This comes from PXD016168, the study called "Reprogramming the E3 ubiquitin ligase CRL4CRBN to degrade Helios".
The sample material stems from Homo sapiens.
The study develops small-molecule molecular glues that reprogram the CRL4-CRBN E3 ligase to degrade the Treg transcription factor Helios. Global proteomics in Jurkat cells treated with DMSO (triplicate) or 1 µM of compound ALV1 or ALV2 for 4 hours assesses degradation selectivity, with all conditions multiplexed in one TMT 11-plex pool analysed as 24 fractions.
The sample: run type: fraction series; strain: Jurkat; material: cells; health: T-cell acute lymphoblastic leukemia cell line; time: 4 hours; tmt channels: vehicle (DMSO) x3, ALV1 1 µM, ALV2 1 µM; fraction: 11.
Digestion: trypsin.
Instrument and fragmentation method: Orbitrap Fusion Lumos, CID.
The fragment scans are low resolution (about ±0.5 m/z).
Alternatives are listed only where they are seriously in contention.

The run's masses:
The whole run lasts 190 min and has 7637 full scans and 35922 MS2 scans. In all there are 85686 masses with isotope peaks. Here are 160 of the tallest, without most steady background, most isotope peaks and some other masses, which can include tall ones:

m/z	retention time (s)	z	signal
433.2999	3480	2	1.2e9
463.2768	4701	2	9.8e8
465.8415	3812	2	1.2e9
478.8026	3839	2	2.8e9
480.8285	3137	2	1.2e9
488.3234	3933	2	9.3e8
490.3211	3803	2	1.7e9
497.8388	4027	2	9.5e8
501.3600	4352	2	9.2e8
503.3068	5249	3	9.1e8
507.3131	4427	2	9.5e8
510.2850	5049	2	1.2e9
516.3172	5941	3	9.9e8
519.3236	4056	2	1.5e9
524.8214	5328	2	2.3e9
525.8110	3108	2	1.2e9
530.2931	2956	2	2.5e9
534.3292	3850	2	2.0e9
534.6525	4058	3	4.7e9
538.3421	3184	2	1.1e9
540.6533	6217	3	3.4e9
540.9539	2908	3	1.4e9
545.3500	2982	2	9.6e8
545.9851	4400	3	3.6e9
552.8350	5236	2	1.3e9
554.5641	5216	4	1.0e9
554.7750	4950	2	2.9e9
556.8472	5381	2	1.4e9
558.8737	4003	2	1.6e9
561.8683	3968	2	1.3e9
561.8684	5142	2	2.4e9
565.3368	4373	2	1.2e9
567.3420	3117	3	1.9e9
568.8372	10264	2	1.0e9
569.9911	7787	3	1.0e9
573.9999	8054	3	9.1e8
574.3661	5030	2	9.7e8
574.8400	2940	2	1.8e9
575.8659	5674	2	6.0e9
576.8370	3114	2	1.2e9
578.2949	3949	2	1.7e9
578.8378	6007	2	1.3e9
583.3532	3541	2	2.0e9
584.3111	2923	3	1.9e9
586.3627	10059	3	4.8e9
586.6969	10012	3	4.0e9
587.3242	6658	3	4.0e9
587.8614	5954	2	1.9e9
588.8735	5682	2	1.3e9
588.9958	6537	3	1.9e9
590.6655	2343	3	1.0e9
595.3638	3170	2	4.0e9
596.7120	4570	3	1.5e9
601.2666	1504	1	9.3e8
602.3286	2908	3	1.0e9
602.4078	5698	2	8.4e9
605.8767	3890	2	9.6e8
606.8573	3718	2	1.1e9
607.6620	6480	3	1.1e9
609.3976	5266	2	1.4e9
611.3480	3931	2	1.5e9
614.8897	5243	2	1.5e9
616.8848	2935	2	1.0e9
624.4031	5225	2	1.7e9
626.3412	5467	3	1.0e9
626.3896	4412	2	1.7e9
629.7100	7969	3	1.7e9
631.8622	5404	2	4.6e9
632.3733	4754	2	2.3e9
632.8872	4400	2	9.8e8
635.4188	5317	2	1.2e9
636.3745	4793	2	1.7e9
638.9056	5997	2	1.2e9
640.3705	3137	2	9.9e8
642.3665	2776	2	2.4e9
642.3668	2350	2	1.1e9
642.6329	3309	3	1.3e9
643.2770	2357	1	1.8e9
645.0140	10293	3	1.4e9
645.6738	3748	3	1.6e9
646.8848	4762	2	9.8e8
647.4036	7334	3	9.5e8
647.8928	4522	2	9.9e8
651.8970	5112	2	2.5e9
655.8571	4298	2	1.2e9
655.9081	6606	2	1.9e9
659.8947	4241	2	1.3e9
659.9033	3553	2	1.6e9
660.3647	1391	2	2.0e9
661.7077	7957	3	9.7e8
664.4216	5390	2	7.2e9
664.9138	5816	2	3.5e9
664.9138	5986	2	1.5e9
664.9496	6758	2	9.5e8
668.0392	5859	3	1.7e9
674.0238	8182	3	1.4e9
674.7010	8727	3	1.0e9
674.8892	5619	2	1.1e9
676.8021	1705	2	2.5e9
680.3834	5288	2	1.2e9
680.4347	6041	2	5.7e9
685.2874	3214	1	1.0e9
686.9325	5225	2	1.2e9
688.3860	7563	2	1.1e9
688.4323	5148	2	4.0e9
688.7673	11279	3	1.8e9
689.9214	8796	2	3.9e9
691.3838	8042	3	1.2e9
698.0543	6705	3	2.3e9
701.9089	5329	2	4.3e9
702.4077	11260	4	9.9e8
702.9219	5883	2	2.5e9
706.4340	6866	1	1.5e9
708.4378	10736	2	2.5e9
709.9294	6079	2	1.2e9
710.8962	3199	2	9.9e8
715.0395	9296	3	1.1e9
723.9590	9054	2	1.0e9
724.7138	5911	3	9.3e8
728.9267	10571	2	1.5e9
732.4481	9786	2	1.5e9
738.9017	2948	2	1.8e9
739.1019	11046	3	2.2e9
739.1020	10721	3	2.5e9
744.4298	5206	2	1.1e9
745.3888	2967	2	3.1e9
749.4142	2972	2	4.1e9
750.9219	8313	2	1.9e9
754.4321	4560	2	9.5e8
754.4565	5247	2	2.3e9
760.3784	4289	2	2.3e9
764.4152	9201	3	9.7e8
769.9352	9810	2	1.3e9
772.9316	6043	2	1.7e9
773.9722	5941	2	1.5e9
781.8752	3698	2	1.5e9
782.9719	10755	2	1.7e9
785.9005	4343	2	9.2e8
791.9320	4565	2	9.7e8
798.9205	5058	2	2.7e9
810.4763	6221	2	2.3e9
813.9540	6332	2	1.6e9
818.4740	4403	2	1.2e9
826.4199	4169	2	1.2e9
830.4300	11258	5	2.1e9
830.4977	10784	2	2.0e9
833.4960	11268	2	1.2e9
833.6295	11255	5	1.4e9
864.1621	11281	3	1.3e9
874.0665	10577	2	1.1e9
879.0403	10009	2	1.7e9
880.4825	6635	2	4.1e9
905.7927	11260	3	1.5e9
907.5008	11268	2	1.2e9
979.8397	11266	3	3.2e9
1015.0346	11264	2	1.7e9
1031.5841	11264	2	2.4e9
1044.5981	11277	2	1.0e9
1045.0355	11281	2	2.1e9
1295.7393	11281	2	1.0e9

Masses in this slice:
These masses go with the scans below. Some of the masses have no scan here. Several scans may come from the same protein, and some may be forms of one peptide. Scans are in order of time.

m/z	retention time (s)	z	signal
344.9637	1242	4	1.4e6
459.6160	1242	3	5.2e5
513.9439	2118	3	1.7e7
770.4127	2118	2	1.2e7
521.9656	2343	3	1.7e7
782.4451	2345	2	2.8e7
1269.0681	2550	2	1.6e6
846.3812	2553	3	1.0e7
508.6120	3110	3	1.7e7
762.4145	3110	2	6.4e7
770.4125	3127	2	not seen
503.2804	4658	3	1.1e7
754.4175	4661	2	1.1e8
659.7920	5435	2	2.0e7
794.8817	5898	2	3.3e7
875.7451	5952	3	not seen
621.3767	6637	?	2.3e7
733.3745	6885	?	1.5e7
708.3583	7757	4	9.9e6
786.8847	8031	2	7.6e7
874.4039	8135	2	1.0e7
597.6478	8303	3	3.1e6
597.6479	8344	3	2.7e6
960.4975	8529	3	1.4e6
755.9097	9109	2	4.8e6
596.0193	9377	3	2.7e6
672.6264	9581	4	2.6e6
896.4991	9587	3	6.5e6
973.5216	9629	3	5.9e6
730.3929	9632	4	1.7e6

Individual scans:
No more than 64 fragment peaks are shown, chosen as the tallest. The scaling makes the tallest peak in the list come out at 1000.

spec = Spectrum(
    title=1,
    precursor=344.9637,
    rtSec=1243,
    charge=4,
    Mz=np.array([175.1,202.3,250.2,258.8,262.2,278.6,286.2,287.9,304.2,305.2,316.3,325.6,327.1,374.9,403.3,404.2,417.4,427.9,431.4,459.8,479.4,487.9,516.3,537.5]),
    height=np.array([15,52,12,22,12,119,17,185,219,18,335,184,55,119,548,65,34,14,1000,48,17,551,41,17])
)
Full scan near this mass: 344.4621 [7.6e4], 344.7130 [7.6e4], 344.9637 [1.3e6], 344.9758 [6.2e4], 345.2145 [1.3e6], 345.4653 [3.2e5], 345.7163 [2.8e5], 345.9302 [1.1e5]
Sequences that fit:
1. [TMT6plex]-HRPQLLVER - 99%
Source protein: Glutamine--tRNA ligase (QARS1, P47897)
Identified fragments:
431.4  b5(2+)
487.9  b6(2+)
403.3  y3
304.2  y2
287.9  b5(3+)
325.6  b6(3+)
374.9  b4(2+)
404.2  y3 13C
202.3  y3(2+)
516.3  y4
258.8  y4(2+)

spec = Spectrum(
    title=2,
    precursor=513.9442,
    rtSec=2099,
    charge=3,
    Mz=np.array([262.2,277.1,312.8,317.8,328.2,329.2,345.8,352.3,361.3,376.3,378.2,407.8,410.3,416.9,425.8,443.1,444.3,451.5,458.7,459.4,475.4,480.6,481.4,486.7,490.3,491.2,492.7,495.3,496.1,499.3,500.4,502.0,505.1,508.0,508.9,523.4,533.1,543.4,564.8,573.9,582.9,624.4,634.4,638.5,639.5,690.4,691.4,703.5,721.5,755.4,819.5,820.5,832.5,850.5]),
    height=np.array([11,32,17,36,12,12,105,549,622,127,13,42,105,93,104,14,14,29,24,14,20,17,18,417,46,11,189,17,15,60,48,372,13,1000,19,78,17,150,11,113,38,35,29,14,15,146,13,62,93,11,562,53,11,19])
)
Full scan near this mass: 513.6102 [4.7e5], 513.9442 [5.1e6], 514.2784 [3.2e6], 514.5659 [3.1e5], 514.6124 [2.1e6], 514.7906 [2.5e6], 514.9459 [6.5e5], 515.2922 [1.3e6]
Sequences that fit:
1. [TMT6plex]-DVVM[Oxidation]EPTM[Oxidation]K[TMT6plex] - 99%
Source protein: RNA cytidine acetyltransferase (NAT10, Q9H0A0)
Identified fragments:
508.0  prec-H2O(3+)
361.3  y4(2+)
819.5  b5
352.3  y4-H2O(2+)
543.4  b3
690.4  b4
376.3  y1
573.9  b8-H2O(2+)
345.8  b4(2+)
410.3  b5(2+)
425.8  y5(2+)
416.9  y5-H2O(2+)
721.5  y4
523.4  y2
703.5  y4-H2O
499.3  y6(2+)
820.5  b5 13C
490.3  y6-H2O(2+)
582.9  b8(2+)
624.4  y3
691.4  b4 13C

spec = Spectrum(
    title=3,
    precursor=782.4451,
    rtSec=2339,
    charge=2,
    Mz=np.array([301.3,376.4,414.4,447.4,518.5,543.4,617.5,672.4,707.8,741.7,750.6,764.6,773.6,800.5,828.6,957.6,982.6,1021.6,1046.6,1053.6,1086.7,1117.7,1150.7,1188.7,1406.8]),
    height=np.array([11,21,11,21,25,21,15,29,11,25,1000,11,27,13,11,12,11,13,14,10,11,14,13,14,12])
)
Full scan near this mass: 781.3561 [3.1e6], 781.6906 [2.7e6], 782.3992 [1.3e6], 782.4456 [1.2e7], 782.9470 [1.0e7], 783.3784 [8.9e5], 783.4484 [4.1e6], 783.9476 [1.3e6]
Sequences that fit:
1. [TMT6plex]-AIEEQM[Oxidation]VAAK[TMT6plex] - 90%
Source protein: RNA cytidine acetyltransferase (NAT10, Q9H0A0)
Identified fragments:
672.4  b4
773.6  prec-H2O(2+)
518.5  y3
543.4  b3
376.4  y1
447.4  y2
617.5  y4
1117.7  b8
1046.6  b7
1188.7  b9
800.5  b5
301.3  b1
414.4  b2

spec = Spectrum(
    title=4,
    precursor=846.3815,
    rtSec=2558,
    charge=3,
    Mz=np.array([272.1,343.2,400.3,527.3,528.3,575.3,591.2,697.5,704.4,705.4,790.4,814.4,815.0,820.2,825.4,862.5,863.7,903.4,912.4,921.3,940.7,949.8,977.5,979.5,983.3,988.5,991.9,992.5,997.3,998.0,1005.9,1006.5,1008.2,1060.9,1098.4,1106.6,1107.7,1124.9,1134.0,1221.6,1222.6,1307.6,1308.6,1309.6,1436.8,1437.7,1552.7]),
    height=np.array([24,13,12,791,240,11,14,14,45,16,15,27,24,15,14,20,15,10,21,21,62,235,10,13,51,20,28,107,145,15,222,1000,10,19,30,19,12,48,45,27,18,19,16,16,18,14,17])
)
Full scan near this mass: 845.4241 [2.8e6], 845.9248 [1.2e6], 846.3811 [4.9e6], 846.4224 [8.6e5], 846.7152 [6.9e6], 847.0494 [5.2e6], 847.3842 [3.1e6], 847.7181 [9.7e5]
Sequences that fit:
1. [TMT6plex]-SNC[Carbamidomethyl]LGTDEDSQDSSDGIPSAPR - 99%
Source protein: Histone acetyltransferase KAT5 (KAT5, Q92993)
Identified fragments:
527.3  y5
528.3  y5 13C
949.8  b16(2+)
1005.9  b17(2+)
997.3  b17-H2O(2+)
704.4  b4
1221.6  b9
272.1  y2
921.3  b15(2+)
862.5  b6
1106.6  b8
1222.6  b9 13C
705.4  b4 13C
697.5  y7
1107.7  b8 13C

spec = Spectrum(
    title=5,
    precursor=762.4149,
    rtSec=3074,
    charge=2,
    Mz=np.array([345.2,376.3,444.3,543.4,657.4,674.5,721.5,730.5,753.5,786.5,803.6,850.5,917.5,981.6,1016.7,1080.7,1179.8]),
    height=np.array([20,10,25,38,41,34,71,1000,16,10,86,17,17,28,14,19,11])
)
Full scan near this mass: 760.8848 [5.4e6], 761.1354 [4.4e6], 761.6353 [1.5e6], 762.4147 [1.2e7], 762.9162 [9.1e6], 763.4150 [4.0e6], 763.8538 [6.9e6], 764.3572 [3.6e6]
Relative to scan 2, this peptide measures about 16.00 Da lighter. The peaks in common include scan 2's b3, y1 and y4. Moved by the same mass: that scan's b4 to 674.5, b5 to 803.6.
Sequences that fit:
1. [TMT6plex]-DVVMEPTM[Oxidation]K[TMT6plex] - 99%
Source protein: RNA cytidine acetyltransferase (NAT10, Q9H0A0)
Identified fragments:
803.6  b5
721.5  y4
657.4  b4-NH3
543.4  b3
674.5  b4
981.6  y6
444.3  b2
1080.7  y7
1179.8  y8
376.3  y1

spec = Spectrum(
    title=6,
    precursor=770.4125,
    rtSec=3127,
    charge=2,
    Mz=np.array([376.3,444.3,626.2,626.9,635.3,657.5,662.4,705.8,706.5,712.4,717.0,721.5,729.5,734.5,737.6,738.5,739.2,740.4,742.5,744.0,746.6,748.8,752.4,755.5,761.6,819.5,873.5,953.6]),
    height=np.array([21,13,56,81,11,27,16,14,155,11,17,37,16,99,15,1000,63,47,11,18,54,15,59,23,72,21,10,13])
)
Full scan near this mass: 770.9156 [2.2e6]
Same neutral mass as scan 2, at another charge, but 17 min later. Recurring here: scan 2's b5, y1 and y4.
Sequences that fit:
1. [TMT6plex]-DVVM[Oxidation]EPTM[Oxidation]K[TMT6plex] - 90%
Source protein: RNA cytidine acetyltransferase (NAT10, Q9H0A0)
Identified fragments:
761.6  prec-H2O(2+)
721.5  y4
376.3  y1
819.5  b5

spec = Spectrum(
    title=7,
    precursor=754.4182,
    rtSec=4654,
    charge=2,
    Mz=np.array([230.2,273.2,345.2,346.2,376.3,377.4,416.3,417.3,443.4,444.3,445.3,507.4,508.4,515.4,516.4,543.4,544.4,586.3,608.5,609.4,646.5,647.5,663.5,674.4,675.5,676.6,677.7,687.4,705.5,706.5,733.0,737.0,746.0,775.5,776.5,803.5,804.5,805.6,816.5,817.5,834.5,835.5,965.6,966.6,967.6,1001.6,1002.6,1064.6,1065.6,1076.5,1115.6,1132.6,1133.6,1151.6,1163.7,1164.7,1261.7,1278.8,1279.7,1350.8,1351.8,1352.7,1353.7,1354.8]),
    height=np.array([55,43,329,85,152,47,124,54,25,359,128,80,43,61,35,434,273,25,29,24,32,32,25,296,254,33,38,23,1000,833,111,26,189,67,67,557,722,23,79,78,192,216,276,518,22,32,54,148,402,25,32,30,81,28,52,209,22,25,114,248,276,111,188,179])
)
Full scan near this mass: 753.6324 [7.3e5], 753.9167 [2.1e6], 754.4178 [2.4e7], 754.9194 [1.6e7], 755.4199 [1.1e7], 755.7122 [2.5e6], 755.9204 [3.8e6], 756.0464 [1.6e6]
Compared with scan 5, this peptide measures about 15.99 Da lighter. The peaks in common include scan 5's b2, b3, b4, b5 and y1. Shifted by that mass: that scan's y4 to 705.5, y6 to 965.6, y7 to 1064.6, y8 to 1163.7.
Sequences that fit:
1. [TMT6plex]-DVVMEPTMK[TMT6plex] - 99%
Source protein: RNA cytidine acetyltransferase (NAT10, Q9H0A0)
Identified fragments:
705.5  y4
803.5  b5
543.4  b3
444.3  b2
345.2  b1
674.4  b4
965.6  y6
834.5  y5
376.3  y1
1064.6  y7
445.3  b2 13C
416.3  a2
507.4  y2
816.5  y5-H2O
775.5  a5
515.4  a3
1163.7  y8
377.4  y1 13C
1001.6  b7
646.5  a4
1115.6  b8-NH3
1132.6  b8
608.5  y3
687.4  y4-H2O

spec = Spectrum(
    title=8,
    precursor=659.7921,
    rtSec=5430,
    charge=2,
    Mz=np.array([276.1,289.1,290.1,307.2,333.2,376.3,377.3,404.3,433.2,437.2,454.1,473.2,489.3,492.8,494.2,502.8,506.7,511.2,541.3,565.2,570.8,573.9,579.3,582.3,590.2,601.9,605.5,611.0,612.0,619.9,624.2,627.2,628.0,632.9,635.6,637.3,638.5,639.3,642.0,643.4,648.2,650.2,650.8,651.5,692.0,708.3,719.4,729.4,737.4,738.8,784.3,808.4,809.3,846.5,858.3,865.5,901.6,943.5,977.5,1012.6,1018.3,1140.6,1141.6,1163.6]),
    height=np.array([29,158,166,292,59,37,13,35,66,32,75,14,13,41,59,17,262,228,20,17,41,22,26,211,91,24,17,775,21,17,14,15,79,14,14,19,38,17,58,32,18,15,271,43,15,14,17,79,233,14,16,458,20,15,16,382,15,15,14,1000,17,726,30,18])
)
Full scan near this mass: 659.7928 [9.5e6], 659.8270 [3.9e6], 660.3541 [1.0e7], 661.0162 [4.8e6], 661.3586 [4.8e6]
Sequences that fit:
1. [TMT6plex]-AC[Carbamidomethyl]EFAGFQC[Carbamidomethyl] - 99%
Source protein: Talin-1 (TLN1, Q9Y490)
Identified fragments:
1012.6  b7
1140.6  b8
808.4  b5
865.5  b6
307.2  y2
650.8  prec-H2O(2+)
737.4  b4
511.2  y4
582.3  y5
290.1  y2-NH3
289.1  y2-H2O
590.2  b3
729.4  y6
454.1  y3
433.2  a2
494.2  y4-NH3
437.2  y3-NH3
1141.6  b8 13C
809.3  b5 13C

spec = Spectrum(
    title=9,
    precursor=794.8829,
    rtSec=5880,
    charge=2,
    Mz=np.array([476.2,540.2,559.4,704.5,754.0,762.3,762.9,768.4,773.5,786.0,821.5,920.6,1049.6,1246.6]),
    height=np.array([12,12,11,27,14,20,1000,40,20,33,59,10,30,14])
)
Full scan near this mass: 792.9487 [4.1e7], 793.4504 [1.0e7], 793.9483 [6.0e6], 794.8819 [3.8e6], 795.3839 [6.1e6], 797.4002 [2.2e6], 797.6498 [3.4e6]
Sequences that fit:
1. [TMT6plex]-LSEFDVEMSM[Oxidation]R - 45%
2. [TMT6plex]-LSEFDVEM[Oxidation]SMR - 45%
Source protein: Thimet oligopeptidase (THOP1, P52888)
Identified fragments, assuming the first:
821.5  b5
768.4  y6
786.0  prec-H2O(2+)
1049.6  b7
540.2  y4
559.4  b3
920.6  b6

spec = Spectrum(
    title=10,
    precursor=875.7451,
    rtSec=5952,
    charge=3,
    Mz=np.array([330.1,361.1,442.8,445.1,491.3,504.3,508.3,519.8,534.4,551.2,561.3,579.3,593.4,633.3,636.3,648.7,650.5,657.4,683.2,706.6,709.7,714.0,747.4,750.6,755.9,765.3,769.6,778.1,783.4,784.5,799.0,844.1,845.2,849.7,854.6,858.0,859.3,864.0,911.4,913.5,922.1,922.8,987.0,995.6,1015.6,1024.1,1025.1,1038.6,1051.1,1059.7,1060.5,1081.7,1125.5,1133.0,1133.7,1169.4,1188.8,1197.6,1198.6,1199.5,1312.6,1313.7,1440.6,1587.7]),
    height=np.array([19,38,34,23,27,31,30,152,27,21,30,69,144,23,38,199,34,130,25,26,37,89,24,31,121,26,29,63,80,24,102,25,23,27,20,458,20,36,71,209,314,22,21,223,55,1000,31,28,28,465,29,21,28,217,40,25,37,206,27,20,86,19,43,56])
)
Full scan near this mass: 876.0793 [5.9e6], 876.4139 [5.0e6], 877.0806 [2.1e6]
Sequences that fit:
1. AC[Carbamidomethyl]EFAGFQC[Carbamidomethyl]QIQFGPHNEQK[TMT6plex] - 99%
Source protein: Talin-1 (TLN1, Q9Y490)
Identified fragments:
1024.1  y15(2+)
1059.7  y16(2+)
858.0  y12(2+)
922.1  y13(2+)
995.6  y14(2+)
1133.0  y17(2+)
1197.6  y18(2+)
519.8  y7(2+)
593.4  y8(2+)
755.9  y17(3+)
799.0  y18(3+)
714.0  y10(2+)
1312.6  b11
783.4  b7
911.4  b8
579.3  b5
778.1  y11(2+)
1587.7  b13
1440.6  b12
361.1  b3
636.3  b6
1188.8  y18-H2O(2+)
442.8  y5(2+)
504.3  y2
561.3  b5-H2O
508.3  b4
1038.6  y7
1125.5  b19(2+)
765.3  b7-H2O
784.5  b7 13C
747.4  y4
633.3  y3

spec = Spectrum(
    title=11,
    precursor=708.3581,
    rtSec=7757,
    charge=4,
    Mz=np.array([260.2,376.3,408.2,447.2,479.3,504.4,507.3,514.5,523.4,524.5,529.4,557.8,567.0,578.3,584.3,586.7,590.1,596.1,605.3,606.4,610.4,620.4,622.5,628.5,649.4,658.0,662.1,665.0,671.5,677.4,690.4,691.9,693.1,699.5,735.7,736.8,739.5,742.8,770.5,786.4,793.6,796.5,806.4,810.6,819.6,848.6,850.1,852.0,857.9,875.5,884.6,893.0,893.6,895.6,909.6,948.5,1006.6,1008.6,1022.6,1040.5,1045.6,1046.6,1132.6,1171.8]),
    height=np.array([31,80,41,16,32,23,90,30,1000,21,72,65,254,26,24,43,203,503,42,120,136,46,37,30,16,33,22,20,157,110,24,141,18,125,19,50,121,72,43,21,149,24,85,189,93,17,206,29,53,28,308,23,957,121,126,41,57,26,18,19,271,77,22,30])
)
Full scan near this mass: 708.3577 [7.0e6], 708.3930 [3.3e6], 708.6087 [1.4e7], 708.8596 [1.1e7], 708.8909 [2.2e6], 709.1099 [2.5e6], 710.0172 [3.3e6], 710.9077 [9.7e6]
Sequences that fit: unknown

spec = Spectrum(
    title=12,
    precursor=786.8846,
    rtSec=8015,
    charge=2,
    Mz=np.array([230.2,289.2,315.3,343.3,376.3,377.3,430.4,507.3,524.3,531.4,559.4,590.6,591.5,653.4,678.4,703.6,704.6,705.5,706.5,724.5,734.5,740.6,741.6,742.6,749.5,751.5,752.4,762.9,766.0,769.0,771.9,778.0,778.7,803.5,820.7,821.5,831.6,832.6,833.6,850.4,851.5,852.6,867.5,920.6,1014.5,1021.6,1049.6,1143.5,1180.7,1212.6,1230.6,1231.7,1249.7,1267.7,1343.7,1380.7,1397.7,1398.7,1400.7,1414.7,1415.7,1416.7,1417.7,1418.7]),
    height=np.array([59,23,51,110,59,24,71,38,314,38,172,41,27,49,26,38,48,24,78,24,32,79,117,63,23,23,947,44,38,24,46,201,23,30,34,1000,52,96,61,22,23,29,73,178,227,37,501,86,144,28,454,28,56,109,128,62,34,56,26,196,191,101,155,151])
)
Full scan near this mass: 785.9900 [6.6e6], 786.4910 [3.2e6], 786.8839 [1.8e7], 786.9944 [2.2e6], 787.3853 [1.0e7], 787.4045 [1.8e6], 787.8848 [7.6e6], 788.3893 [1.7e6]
Sequences that fit:
1. [TMT6plex]-LSEFDVEMSMR - 99%
Source protein: Thimet oligopeptidase (THOP1, P52888)
Identified fragments:
821.5  b5
752.4  y6
1049.6  b7
1230.6  y10
524.3  y4
1014.5  y8
778.0  prec-H2O(2+)
920.6  b6
559.4  b3
1180.7  b8
343.3  b1
1267.7  b9
1143.5  y9
706.5  b4
867.5  y7
430.4  b2
1380.7  b10-H2O
376.3  y3-NH3
1398.7  b10
1249.7  b9-H2O
315.3  a1
653.4  y5
531.4  a3
507.3  y4-NH3
1021.6  a7
734.5  y6-H2O
803.5  b5-H2O
1212.6  y10-H2O
1231.7  y10 13C
678.4  a4
289.2  y2-NH3
850.4  y7-NH3

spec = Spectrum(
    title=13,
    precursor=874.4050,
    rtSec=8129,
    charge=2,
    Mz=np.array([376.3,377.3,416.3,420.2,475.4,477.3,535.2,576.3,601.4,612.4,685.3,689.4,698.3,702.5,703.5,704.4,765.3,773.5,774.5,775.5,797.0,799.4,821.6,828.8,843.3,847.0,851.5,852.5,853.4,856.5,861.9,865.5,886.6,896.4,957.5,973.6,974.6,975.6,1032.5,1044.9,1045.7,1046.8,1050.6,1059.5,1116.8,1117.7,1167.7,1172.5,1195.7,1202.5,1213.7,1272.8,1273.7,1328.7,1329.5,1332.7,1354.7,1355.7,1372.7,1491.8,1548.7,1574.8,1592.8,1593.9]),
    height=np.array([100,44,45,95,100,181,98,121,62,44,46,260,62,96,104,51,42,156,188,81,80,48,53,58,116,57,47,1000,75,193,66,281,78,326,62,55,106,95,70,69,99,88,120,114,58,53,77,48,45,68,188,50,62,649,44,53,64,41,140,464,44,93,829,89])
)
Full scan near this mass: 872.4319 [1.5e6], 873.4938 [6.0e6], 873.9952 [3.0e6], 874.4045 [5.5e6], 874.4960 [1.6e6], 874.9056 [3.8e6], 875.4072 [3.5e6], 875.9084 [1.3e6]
Sequences that fit:
1. [TMT6plex]-WC[Carbamidomethyl]IYPTYDYTH - 99%
Source protein: Glutamine--tRNA ligase (QARS1, P47897)
Identified fragments:
852.5  b4
1592.8  b10
1328.7  b8
1491.8  b9
896.4  y7
865.5  prec-H2O(2+)
689.4  b3
1213.7  b7
576.3  b2
1050.6  b6
1059.5  y8
535.2  y4
420.2  y3
1574.8  b10-H2O
1593.9  b10 13C
853.4  b4 13C
1032.5  b6-H2O
698.3  y5
1332.7  y10
1172.5  y9
799.4  y6
416.3  b1
1195.7  b7-H2O
1329.5  b8 13C

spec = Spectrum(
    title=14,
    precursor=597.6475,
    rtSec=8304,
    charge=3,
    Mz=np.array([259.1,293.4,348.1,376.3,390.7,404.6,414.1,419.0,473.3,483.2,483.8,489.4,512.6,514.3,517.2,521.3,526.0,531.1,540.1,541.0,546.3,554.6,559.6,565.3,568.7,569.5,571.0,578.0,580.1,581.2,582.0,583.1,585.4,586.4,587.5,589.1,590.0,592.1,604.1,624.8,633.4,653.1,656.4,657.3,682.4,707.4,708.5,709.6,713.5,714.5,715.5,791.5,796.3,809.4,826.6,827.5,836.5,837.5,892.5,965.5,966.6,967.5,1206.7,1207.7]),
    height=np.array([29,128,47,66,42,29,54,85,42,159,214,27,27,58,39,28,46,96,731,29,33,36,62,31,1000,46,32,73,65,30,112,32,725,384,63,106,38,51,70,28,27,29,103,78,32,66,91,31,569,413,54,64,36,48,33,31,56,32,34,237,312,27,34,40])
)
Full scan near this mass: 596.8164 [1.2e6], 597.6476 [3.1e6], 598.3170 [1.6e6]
Sequences that fit:
1. [TMT6plex]-QYWEELGAPEALR - 99%
Source protein: DNA-directed RNA polymerase, mitochondrial (POLRMT, O00411)
Identified fragments:
568.7  b7(2+)
540.1  b6(2+)
585.4  y5
713.5  y7
965.5  b5
483.2  b5(2+)
293.4  y5(2+)
656.4  y6
708.5  y12-H2O(2+) or b10-NH3(2+)
419.0  b4(2+)
707.4  b3
836.5  b4
1206.7  b8
826.6  y8
837.5  b4 13C
521.3  b2

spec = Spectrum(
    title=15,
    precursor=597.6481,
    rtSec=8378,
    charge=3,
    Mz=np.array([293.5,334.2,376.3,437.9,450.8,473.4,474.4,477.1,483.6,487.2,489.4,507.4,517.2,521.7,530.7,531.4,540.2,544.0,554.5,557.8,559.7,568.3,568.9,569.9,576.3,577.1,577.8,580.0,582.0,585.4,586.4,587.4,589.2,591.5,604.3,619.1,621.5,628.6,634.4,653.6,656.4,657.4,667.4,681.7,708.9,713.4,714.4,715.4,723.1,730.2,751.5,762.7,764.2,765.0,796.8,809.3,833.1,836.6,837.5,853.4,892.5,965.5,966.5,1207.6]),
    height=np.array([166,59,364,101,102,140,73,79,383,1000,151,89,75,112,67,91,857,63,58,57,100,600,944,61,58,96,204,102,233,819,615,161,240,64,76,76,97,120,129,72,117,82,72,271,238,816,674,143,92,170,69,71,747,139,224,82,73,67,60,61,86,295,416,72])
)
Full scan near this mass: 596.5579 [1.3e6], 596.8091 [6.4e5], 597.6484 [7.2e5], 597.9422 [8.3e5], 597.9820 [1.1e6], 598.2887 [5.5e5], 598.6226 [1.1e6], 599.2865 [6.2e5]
Same precursor as scan 14. The peaks in common include scan 14's b4, b5, b6(2+), b7(2+), y5, y5(2+), y6 and y7.
Sequences that fit:
1. [TMT6plex]-QYWEELGAPEALR - 99%
Source protein: DNA-directed RNA polymerase, mitochondrial (POLRMT, O00411)
Identified fragments:
540.2  b6(2+)
585.4  y5
713.4  y7
568.3  b7(2+)
965.5  b5
293.5  y5(2+)
656.4  y6
809.3  b12(2+)
836.6  b4

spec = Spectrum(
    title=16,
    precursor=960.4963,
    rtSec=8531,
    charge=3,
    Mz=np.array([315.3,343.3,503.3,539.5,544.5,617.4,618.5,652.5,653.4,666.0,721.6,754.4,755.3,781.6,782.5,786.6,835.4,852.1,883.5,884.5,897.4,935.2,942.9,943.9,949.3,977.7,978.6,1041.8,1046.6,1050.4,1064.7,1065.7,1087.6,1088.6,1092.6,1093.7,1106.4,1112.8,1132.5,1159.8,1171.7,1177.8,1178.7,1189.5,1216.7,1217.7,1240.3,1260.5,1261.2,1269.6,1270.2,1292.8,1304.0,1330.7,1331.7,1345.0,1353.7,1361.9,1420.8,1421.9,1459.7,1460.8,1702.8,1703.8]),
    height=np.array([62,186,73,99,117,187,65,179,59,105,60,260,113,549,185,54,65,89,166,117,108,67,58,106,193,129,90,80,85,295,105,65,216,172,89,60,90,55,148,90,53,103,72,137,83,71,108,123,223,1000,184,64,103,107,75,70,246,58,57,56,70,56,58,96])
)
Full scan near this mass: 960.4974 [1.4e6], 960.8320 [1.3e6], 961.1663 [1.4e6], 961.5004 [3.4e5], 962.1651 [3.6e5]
Sequences that fit:
1. [TMT6plex]-LPVIEPVSINEENEGFEHNTQVR - 99%
Source protein: Non-structural maintenance of chromosomes element 4 homolog A (NSMCE4A, Q9NXX6)
Identified fragments:
1269.6  y22(2+)
781.6  b5
1050.4  y18(2+)
754.4  y6
1087.6  y9
617.4  y5
343.3  b1
782.5  b5 13C
652.5  b4
1088.6  y9 13C
883.5  y7
1132.5  b18(2+)
1189.5  b19(2+)
977.7  b7
884.5  y7 13C
544.5  y9(2+)
755.3  y6 13C
897.4  b14(2+)
1330.7  y11
666.0  y11(2+)
1064.7  b8
1177.8  b9
1304.0  b21(2+)
539.5  b3
1159.8  b9-H2O
978.6  b7 13C
852.1  y14(2+)
1046.6  b8-H2O
1216.7  y10
1331.7  y11 13C
503.3  y4
1178.7  b9 13C
1217.7  y10 13C
1459.7  y12
618.5  y5 13C
1065.7  b8 13C
315.3  a1
721.6  y12-H2O(2+)
653.4  b4 13C
1702.8  y14
1420.8  b11
1421.9  b11 13C
1460.8  y12 13C

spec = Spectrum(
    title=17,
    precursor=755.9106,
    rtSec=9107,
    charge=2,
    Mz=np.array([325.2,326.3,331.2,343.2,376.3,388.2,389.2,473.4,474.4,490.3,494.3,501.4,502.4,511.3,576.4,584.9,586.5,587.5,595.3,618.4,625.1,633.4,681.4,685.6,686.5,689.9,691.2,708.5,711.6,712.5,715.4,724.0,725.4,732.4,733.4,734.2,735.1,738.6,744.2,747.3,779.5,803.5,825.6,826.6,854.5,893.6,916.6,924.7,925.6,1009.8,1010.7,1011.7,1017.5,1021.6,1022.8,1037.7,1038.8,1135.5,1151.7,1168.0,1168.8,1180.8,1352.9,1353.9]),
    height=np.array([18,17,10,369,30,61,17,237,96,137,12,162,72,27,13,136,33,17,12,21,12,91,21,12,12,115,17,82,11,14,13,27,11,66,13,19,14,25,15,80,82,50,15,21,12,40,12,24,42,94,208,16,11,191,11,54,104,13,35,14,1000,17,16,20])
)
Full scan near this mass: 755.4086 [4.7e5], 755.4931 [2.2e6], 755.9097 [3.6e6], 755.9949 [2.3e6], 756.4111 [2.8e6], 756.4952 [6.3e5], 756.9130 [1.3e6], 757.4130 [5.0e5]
Sequences that fit:
1. [TMT6plex]-TYTIANQFPLN - 99%
Source protein: Phenylalanine--tRNA ligase beta subunit (FARSB, Q9NSD9)
Identified fragments:
1168.8  b8
343.2  y3
473.4  y4-NH3
1021.6  b7
490.3  y4
474.4  y4-NH3 13C
779.5  b5
708.5  b4
732.4  y6
803.5  y7
893.6  b6
1151.7  b8-NH3
618.4  y5
733.4  y6 13C
1022.8  b7 13C

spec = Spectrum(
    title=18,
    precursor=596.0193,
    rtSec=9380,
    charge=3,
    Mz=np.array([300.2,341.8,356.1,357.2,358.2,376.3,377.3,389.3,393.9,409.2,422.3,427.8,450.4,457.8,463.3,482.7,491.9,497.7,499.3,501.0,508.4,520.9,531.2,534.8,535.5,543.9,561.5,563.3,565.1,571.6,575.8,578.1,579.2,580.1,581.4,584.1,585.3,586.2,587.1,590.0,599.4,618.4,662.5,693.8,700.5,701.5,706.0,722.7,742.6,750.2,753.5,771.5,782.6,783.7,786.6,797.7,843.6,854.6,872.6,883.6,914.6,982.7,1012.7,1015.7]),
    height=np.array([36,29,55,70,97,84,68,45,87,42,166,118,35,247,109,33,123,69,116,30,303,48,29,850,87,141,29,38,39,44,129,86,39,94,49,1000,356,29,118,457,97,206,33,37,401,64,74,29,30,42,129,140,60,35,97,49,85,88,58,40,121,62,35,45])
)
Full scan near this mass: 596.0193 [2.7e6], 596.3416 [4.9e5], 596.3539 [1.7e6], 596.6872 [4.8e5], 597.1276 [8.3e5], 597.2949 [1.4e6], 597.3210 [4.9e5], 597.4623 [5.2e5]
Sequences that fit:
1. [TMT6plex]-LQFPAGATATPITIR - 99%
Source protein: p53-induced death domain-containing protein 1 (PIDD1, Q9HB75)
Identified fragments:
534.8  b9-H2O(2+)
590.0  prec-H2O(3+)
700.5  y6
508.4  b8(2+)
457.8  b7(2+)
618.4  b3
422.3  b6(2+)
543.9  b9(2+)
771.5  y7
753.5  y7-H2O
491.9  y10-H2O(2+)
914.6  b7
427.8  y8-H2O(2+)
499.3  b8-H2O(2+)
463.3  y9-H2O(2+)
786.6  b5
599.4  y5
854.6  y8-H2O
393.9  b5(2+)
843.6  b6
701.5  y6 13C
982.7  y10-H2O
872.6  y8
389.3  y3
1015.7  b8
300.2  y5(2+)
501.0  y10(2+)

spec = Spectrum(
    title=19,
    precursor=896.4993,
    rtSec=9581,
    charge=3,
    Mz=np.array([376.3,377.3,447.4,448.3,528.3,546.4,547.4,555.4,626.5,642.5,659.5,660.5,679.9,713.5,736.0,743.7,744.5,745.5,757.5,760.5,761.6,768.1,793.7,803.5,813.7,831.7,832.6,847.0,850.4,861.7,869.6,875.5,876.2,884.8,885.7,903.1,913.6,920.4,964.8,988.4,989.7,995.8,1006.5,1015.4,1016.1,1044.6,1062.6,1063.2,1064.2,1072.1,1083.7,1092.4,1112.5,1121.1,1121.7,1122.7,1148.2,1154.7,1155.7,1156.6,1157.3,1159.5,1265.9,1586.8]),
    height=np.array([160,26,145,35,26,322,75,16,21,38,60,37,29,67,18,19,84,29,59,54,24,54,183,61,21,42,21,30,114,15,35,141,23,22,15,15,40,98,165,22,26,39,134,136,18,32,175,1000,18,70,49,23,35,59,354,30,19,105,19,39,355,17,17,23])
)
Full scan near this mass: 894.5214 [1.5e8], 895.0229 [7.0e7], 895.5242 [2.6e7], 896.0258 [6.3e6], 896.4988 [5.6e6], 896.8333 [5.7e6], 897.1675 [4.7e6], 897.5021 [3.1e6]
Sequences that fit:
1. [TMT6plex]-QSLGEPGC[Carbamidomethyl]TQAQVLSAATIVAK[TMT6plex] - 90%
Source protein: Talin-1 (TLN1, Q9Y490)
Identified fragments:
546.4  y3
793.7  b13(2+)
1062.6  b19-H2O(2+)
964.8  b17(2+)
376.3  y1
447.4  y2
1015.4  b18(2+)
1006.5  b18-H2O(2+) or b18-NH3(2+)
850.4  b14(2+)
920.4  b16-H2O(2+) or b16-NH3(2+)
744.5  b5
547.4  y3 13C
659.5  y4
1121.1  b20(2+)
760.5  y5
831.7  y6
642.5  y4-NH3
448.3  y2 13C
679.9  b11(2+)
745.5  b5 13C
377.3  y1 13C
989.7  y8
528.3  y3-H2O
761.6  y5 13C
813.7  y6-H2O
832.6  y6 13C

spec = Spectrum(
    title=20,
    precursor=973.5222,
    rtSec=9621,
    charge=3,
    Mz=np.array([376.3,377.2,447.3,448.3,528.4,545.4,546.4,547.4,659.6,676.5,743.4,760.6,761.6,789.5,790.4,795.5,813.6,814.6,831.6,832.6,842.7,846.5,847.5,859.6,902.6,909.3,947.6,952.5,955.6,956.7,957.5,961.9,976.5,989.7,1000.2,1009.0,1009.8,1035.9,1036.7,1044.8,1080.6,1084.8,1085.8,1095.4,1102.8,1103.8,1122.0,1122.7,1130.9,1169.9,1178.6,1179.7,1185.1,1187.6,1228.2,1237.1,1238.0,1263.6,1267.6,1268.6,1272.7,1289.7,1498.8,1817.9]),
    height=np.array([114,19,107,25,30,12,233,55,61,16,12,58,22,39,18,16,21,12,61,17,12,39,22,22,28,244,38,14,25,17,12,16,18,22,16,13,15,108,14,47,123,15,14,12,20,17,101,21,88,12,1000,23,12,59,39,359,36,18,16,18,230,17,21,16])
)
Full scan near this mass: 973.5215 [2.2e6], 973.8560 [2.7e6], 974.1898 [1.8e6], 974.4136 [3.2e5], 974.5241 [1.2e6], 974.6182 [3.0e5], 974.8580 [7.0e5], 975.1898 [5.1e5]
Compared with scan 19, this peptide measures about 231.07 Da heavier. The peaks in common include scan 19's y1, y2, y3, y4, y5, y6 and y8. Shifted by that mass, divided by the ion's charge: that scan's b13(2+) to 909.3 (b15(2+) here), b18(2+) to 1130.9 (b20(2+) here).
Sequences that fit:
1. [TMT6plex]-AC[Carbamidomethyl]QSLGEPGC[Carbamidomethyl]TQAQVLSAATIVAK[TMT6plex] - 99%
Source protein: Talin-1 (TLN1, Q9Y490)
Identified fragments:
909.3  b15(2+)
546.4  y3
376.3  y1
1035.9  b18-H2O(2+) or b18-NH3(2+)
447.3  y2
1122.0  y20(2+) or b20-H2O(2+)
1130.9  b20(2+)
659.6  y4
831.6  y6
760.6  y5
547.4  y3 13C
1044.8  b18(2+)
789.5  b5
846.5  b6
947.6  a7
528.4  y3-H2O
902.6  y7
448.3  y2 13C
859.6  b14(2+)
847.5  b6 13C
761.6  y5 13C
989.7  y8
813.6  y6-H2O
1102.8  y9
377.2  y1 13C
790.4  b5 13C
832.6  y6 13C
1103.8  y9 13C
814.6  y6-H2O 13C

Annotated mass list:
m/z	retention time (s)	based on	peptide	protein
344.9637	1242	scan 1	[TMT6plex]-HRPQLLVER	QARS1
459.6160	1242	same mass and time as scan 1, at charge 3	[TMT6plex]-HRPQLLVER	QARS1
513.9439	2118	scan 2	[TMT6plex]-DVVM[Oxidation]EPTM[Oxidation]K[TMT6plex]	NAT10
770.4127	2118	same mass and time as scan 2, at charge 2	[TMT6plex]-DVVM[Oxidation]EPTM[Oxidation]K[TMT6plex]	NAT10
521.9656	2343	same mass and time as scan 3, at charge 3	[TMT6plex]-AIEEQM[Oxidation]VAAK[TMT6plex]	NAT10
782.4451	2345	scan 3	[TMT6plex]-AIEEQM[Oxidation]VAAK[TMT6plex]	NAT10
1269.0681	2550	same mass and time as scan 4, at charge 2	[TMT6plex]-SNC[Carbamidomethyl]LGTDEDSQDSSDGIPSAPR	KAT5
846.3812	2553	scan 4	[TMT6plex]-SNC[Carbamidomethyl]LGTDEDSQDSSDGIPSAPR	KAT5
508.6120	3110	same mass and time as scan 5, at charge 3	[TMT6plex]-DVVMEPTM[Oxidation]K[TMT6plex]	NAT10
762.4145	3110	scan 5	[TMT6plex]-DVVMEPTM[Oxidation]K[TMT6plex]	NAT10
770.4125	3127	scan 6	[TMT6plex]-DVVM[Oxidation]EPTM[Oxidation]K[TMT6plex]	NAT10
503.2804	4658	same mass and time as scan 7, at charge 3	[TMT6plex]-DVVMEPTMK[TMT6plex]	NAT10
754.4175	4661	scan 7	[TMT6plex]-DVVMEPTMK[TMT6plex]	NAT10
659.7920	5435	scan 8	[TMT6plex]-AC[Carbamidomethyl]EFAGFQC[Carbamidomethyl]	TLN1
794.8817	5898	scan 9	[TMT6plex]-LSEFDVEMSM[Oxidation]R (site uncertain)	THOP1
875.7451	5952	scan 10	AC[Carbamidomethyl]EFAGFQC[Carbamidomethyl]QIQFGPHNEQK[TMT6plex]	TLN1
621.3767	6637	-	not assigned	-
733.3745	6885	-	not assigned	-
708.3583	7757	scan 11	not assigned	-
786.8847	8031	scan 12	[TMT6plex]-LSEFDVEMSMR	THOP1
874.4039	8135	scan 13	[TMT6plex]-WC[Carbamidomethyl]IYPTYDYTH	QARS1
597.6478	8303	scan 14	[TMT6plex]-QYWEELGAPEALR	POLRMT
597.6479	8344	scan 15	[TMT6plex]-QYWEELGAPEALR	POLRMT
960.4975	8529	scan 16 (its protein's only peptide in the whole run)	[TMT6plex]-LPVIEPVSINEENEGFEHNTQVR	NSMCE4A (rests on one peptide)
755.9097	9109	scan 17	[TMT6plex]-TYTIANQFPLN	FARSB
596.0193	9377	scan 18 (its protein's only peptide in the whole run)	[TMT6plex]-LQFPAGATATPITIR	PIDD1 (rests on one peptide)
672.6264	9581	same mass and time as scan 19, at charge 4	[TMT6plex]-QSLGEPGC[Carbamidomethyl]TQAQVLSAATIVAK[TMT6plex]	TLN1
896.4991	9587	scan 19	[TMT6plex]-QSLGEPGC[Carbamidomethyl]TQAQVLSAATIVAK[TMT6plex]	TLN1
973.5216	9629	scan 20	[TMT6plex]-AC[Carbamidomethyl]QSLGEPGC[Carbamidomethyl]TQAQVLSAATIVAK[TMT6plex]	TLN1
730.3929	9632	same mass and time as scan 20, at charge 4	[TMT6plex]-AC[Carbamidomethyl]QSLGEPGC[Carbamidomethyl]TQAQVLSAATIVAK[TMT6plex]	TLN1

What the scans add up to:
- Scans 1 and 13: 2 peptides of Glutamine--tRNA ligase (QARS1, P47897). These scans cover residues 133-141 and 432-442 of its 775 residues.
- Scans 2, 3, 5, 6 and 7: 2 peptides of RNA cytidine acetyltransferase (NAT10, Q9H0A0). These scans cover residues 913-931 of its 1025 residues.
- Scans 8, 10, 19 and 20: 4 peptides of Talin-1 (TLN1, Q9Y490). These scans cover residues 235-254 and 1477-1500 of its 2541 residues.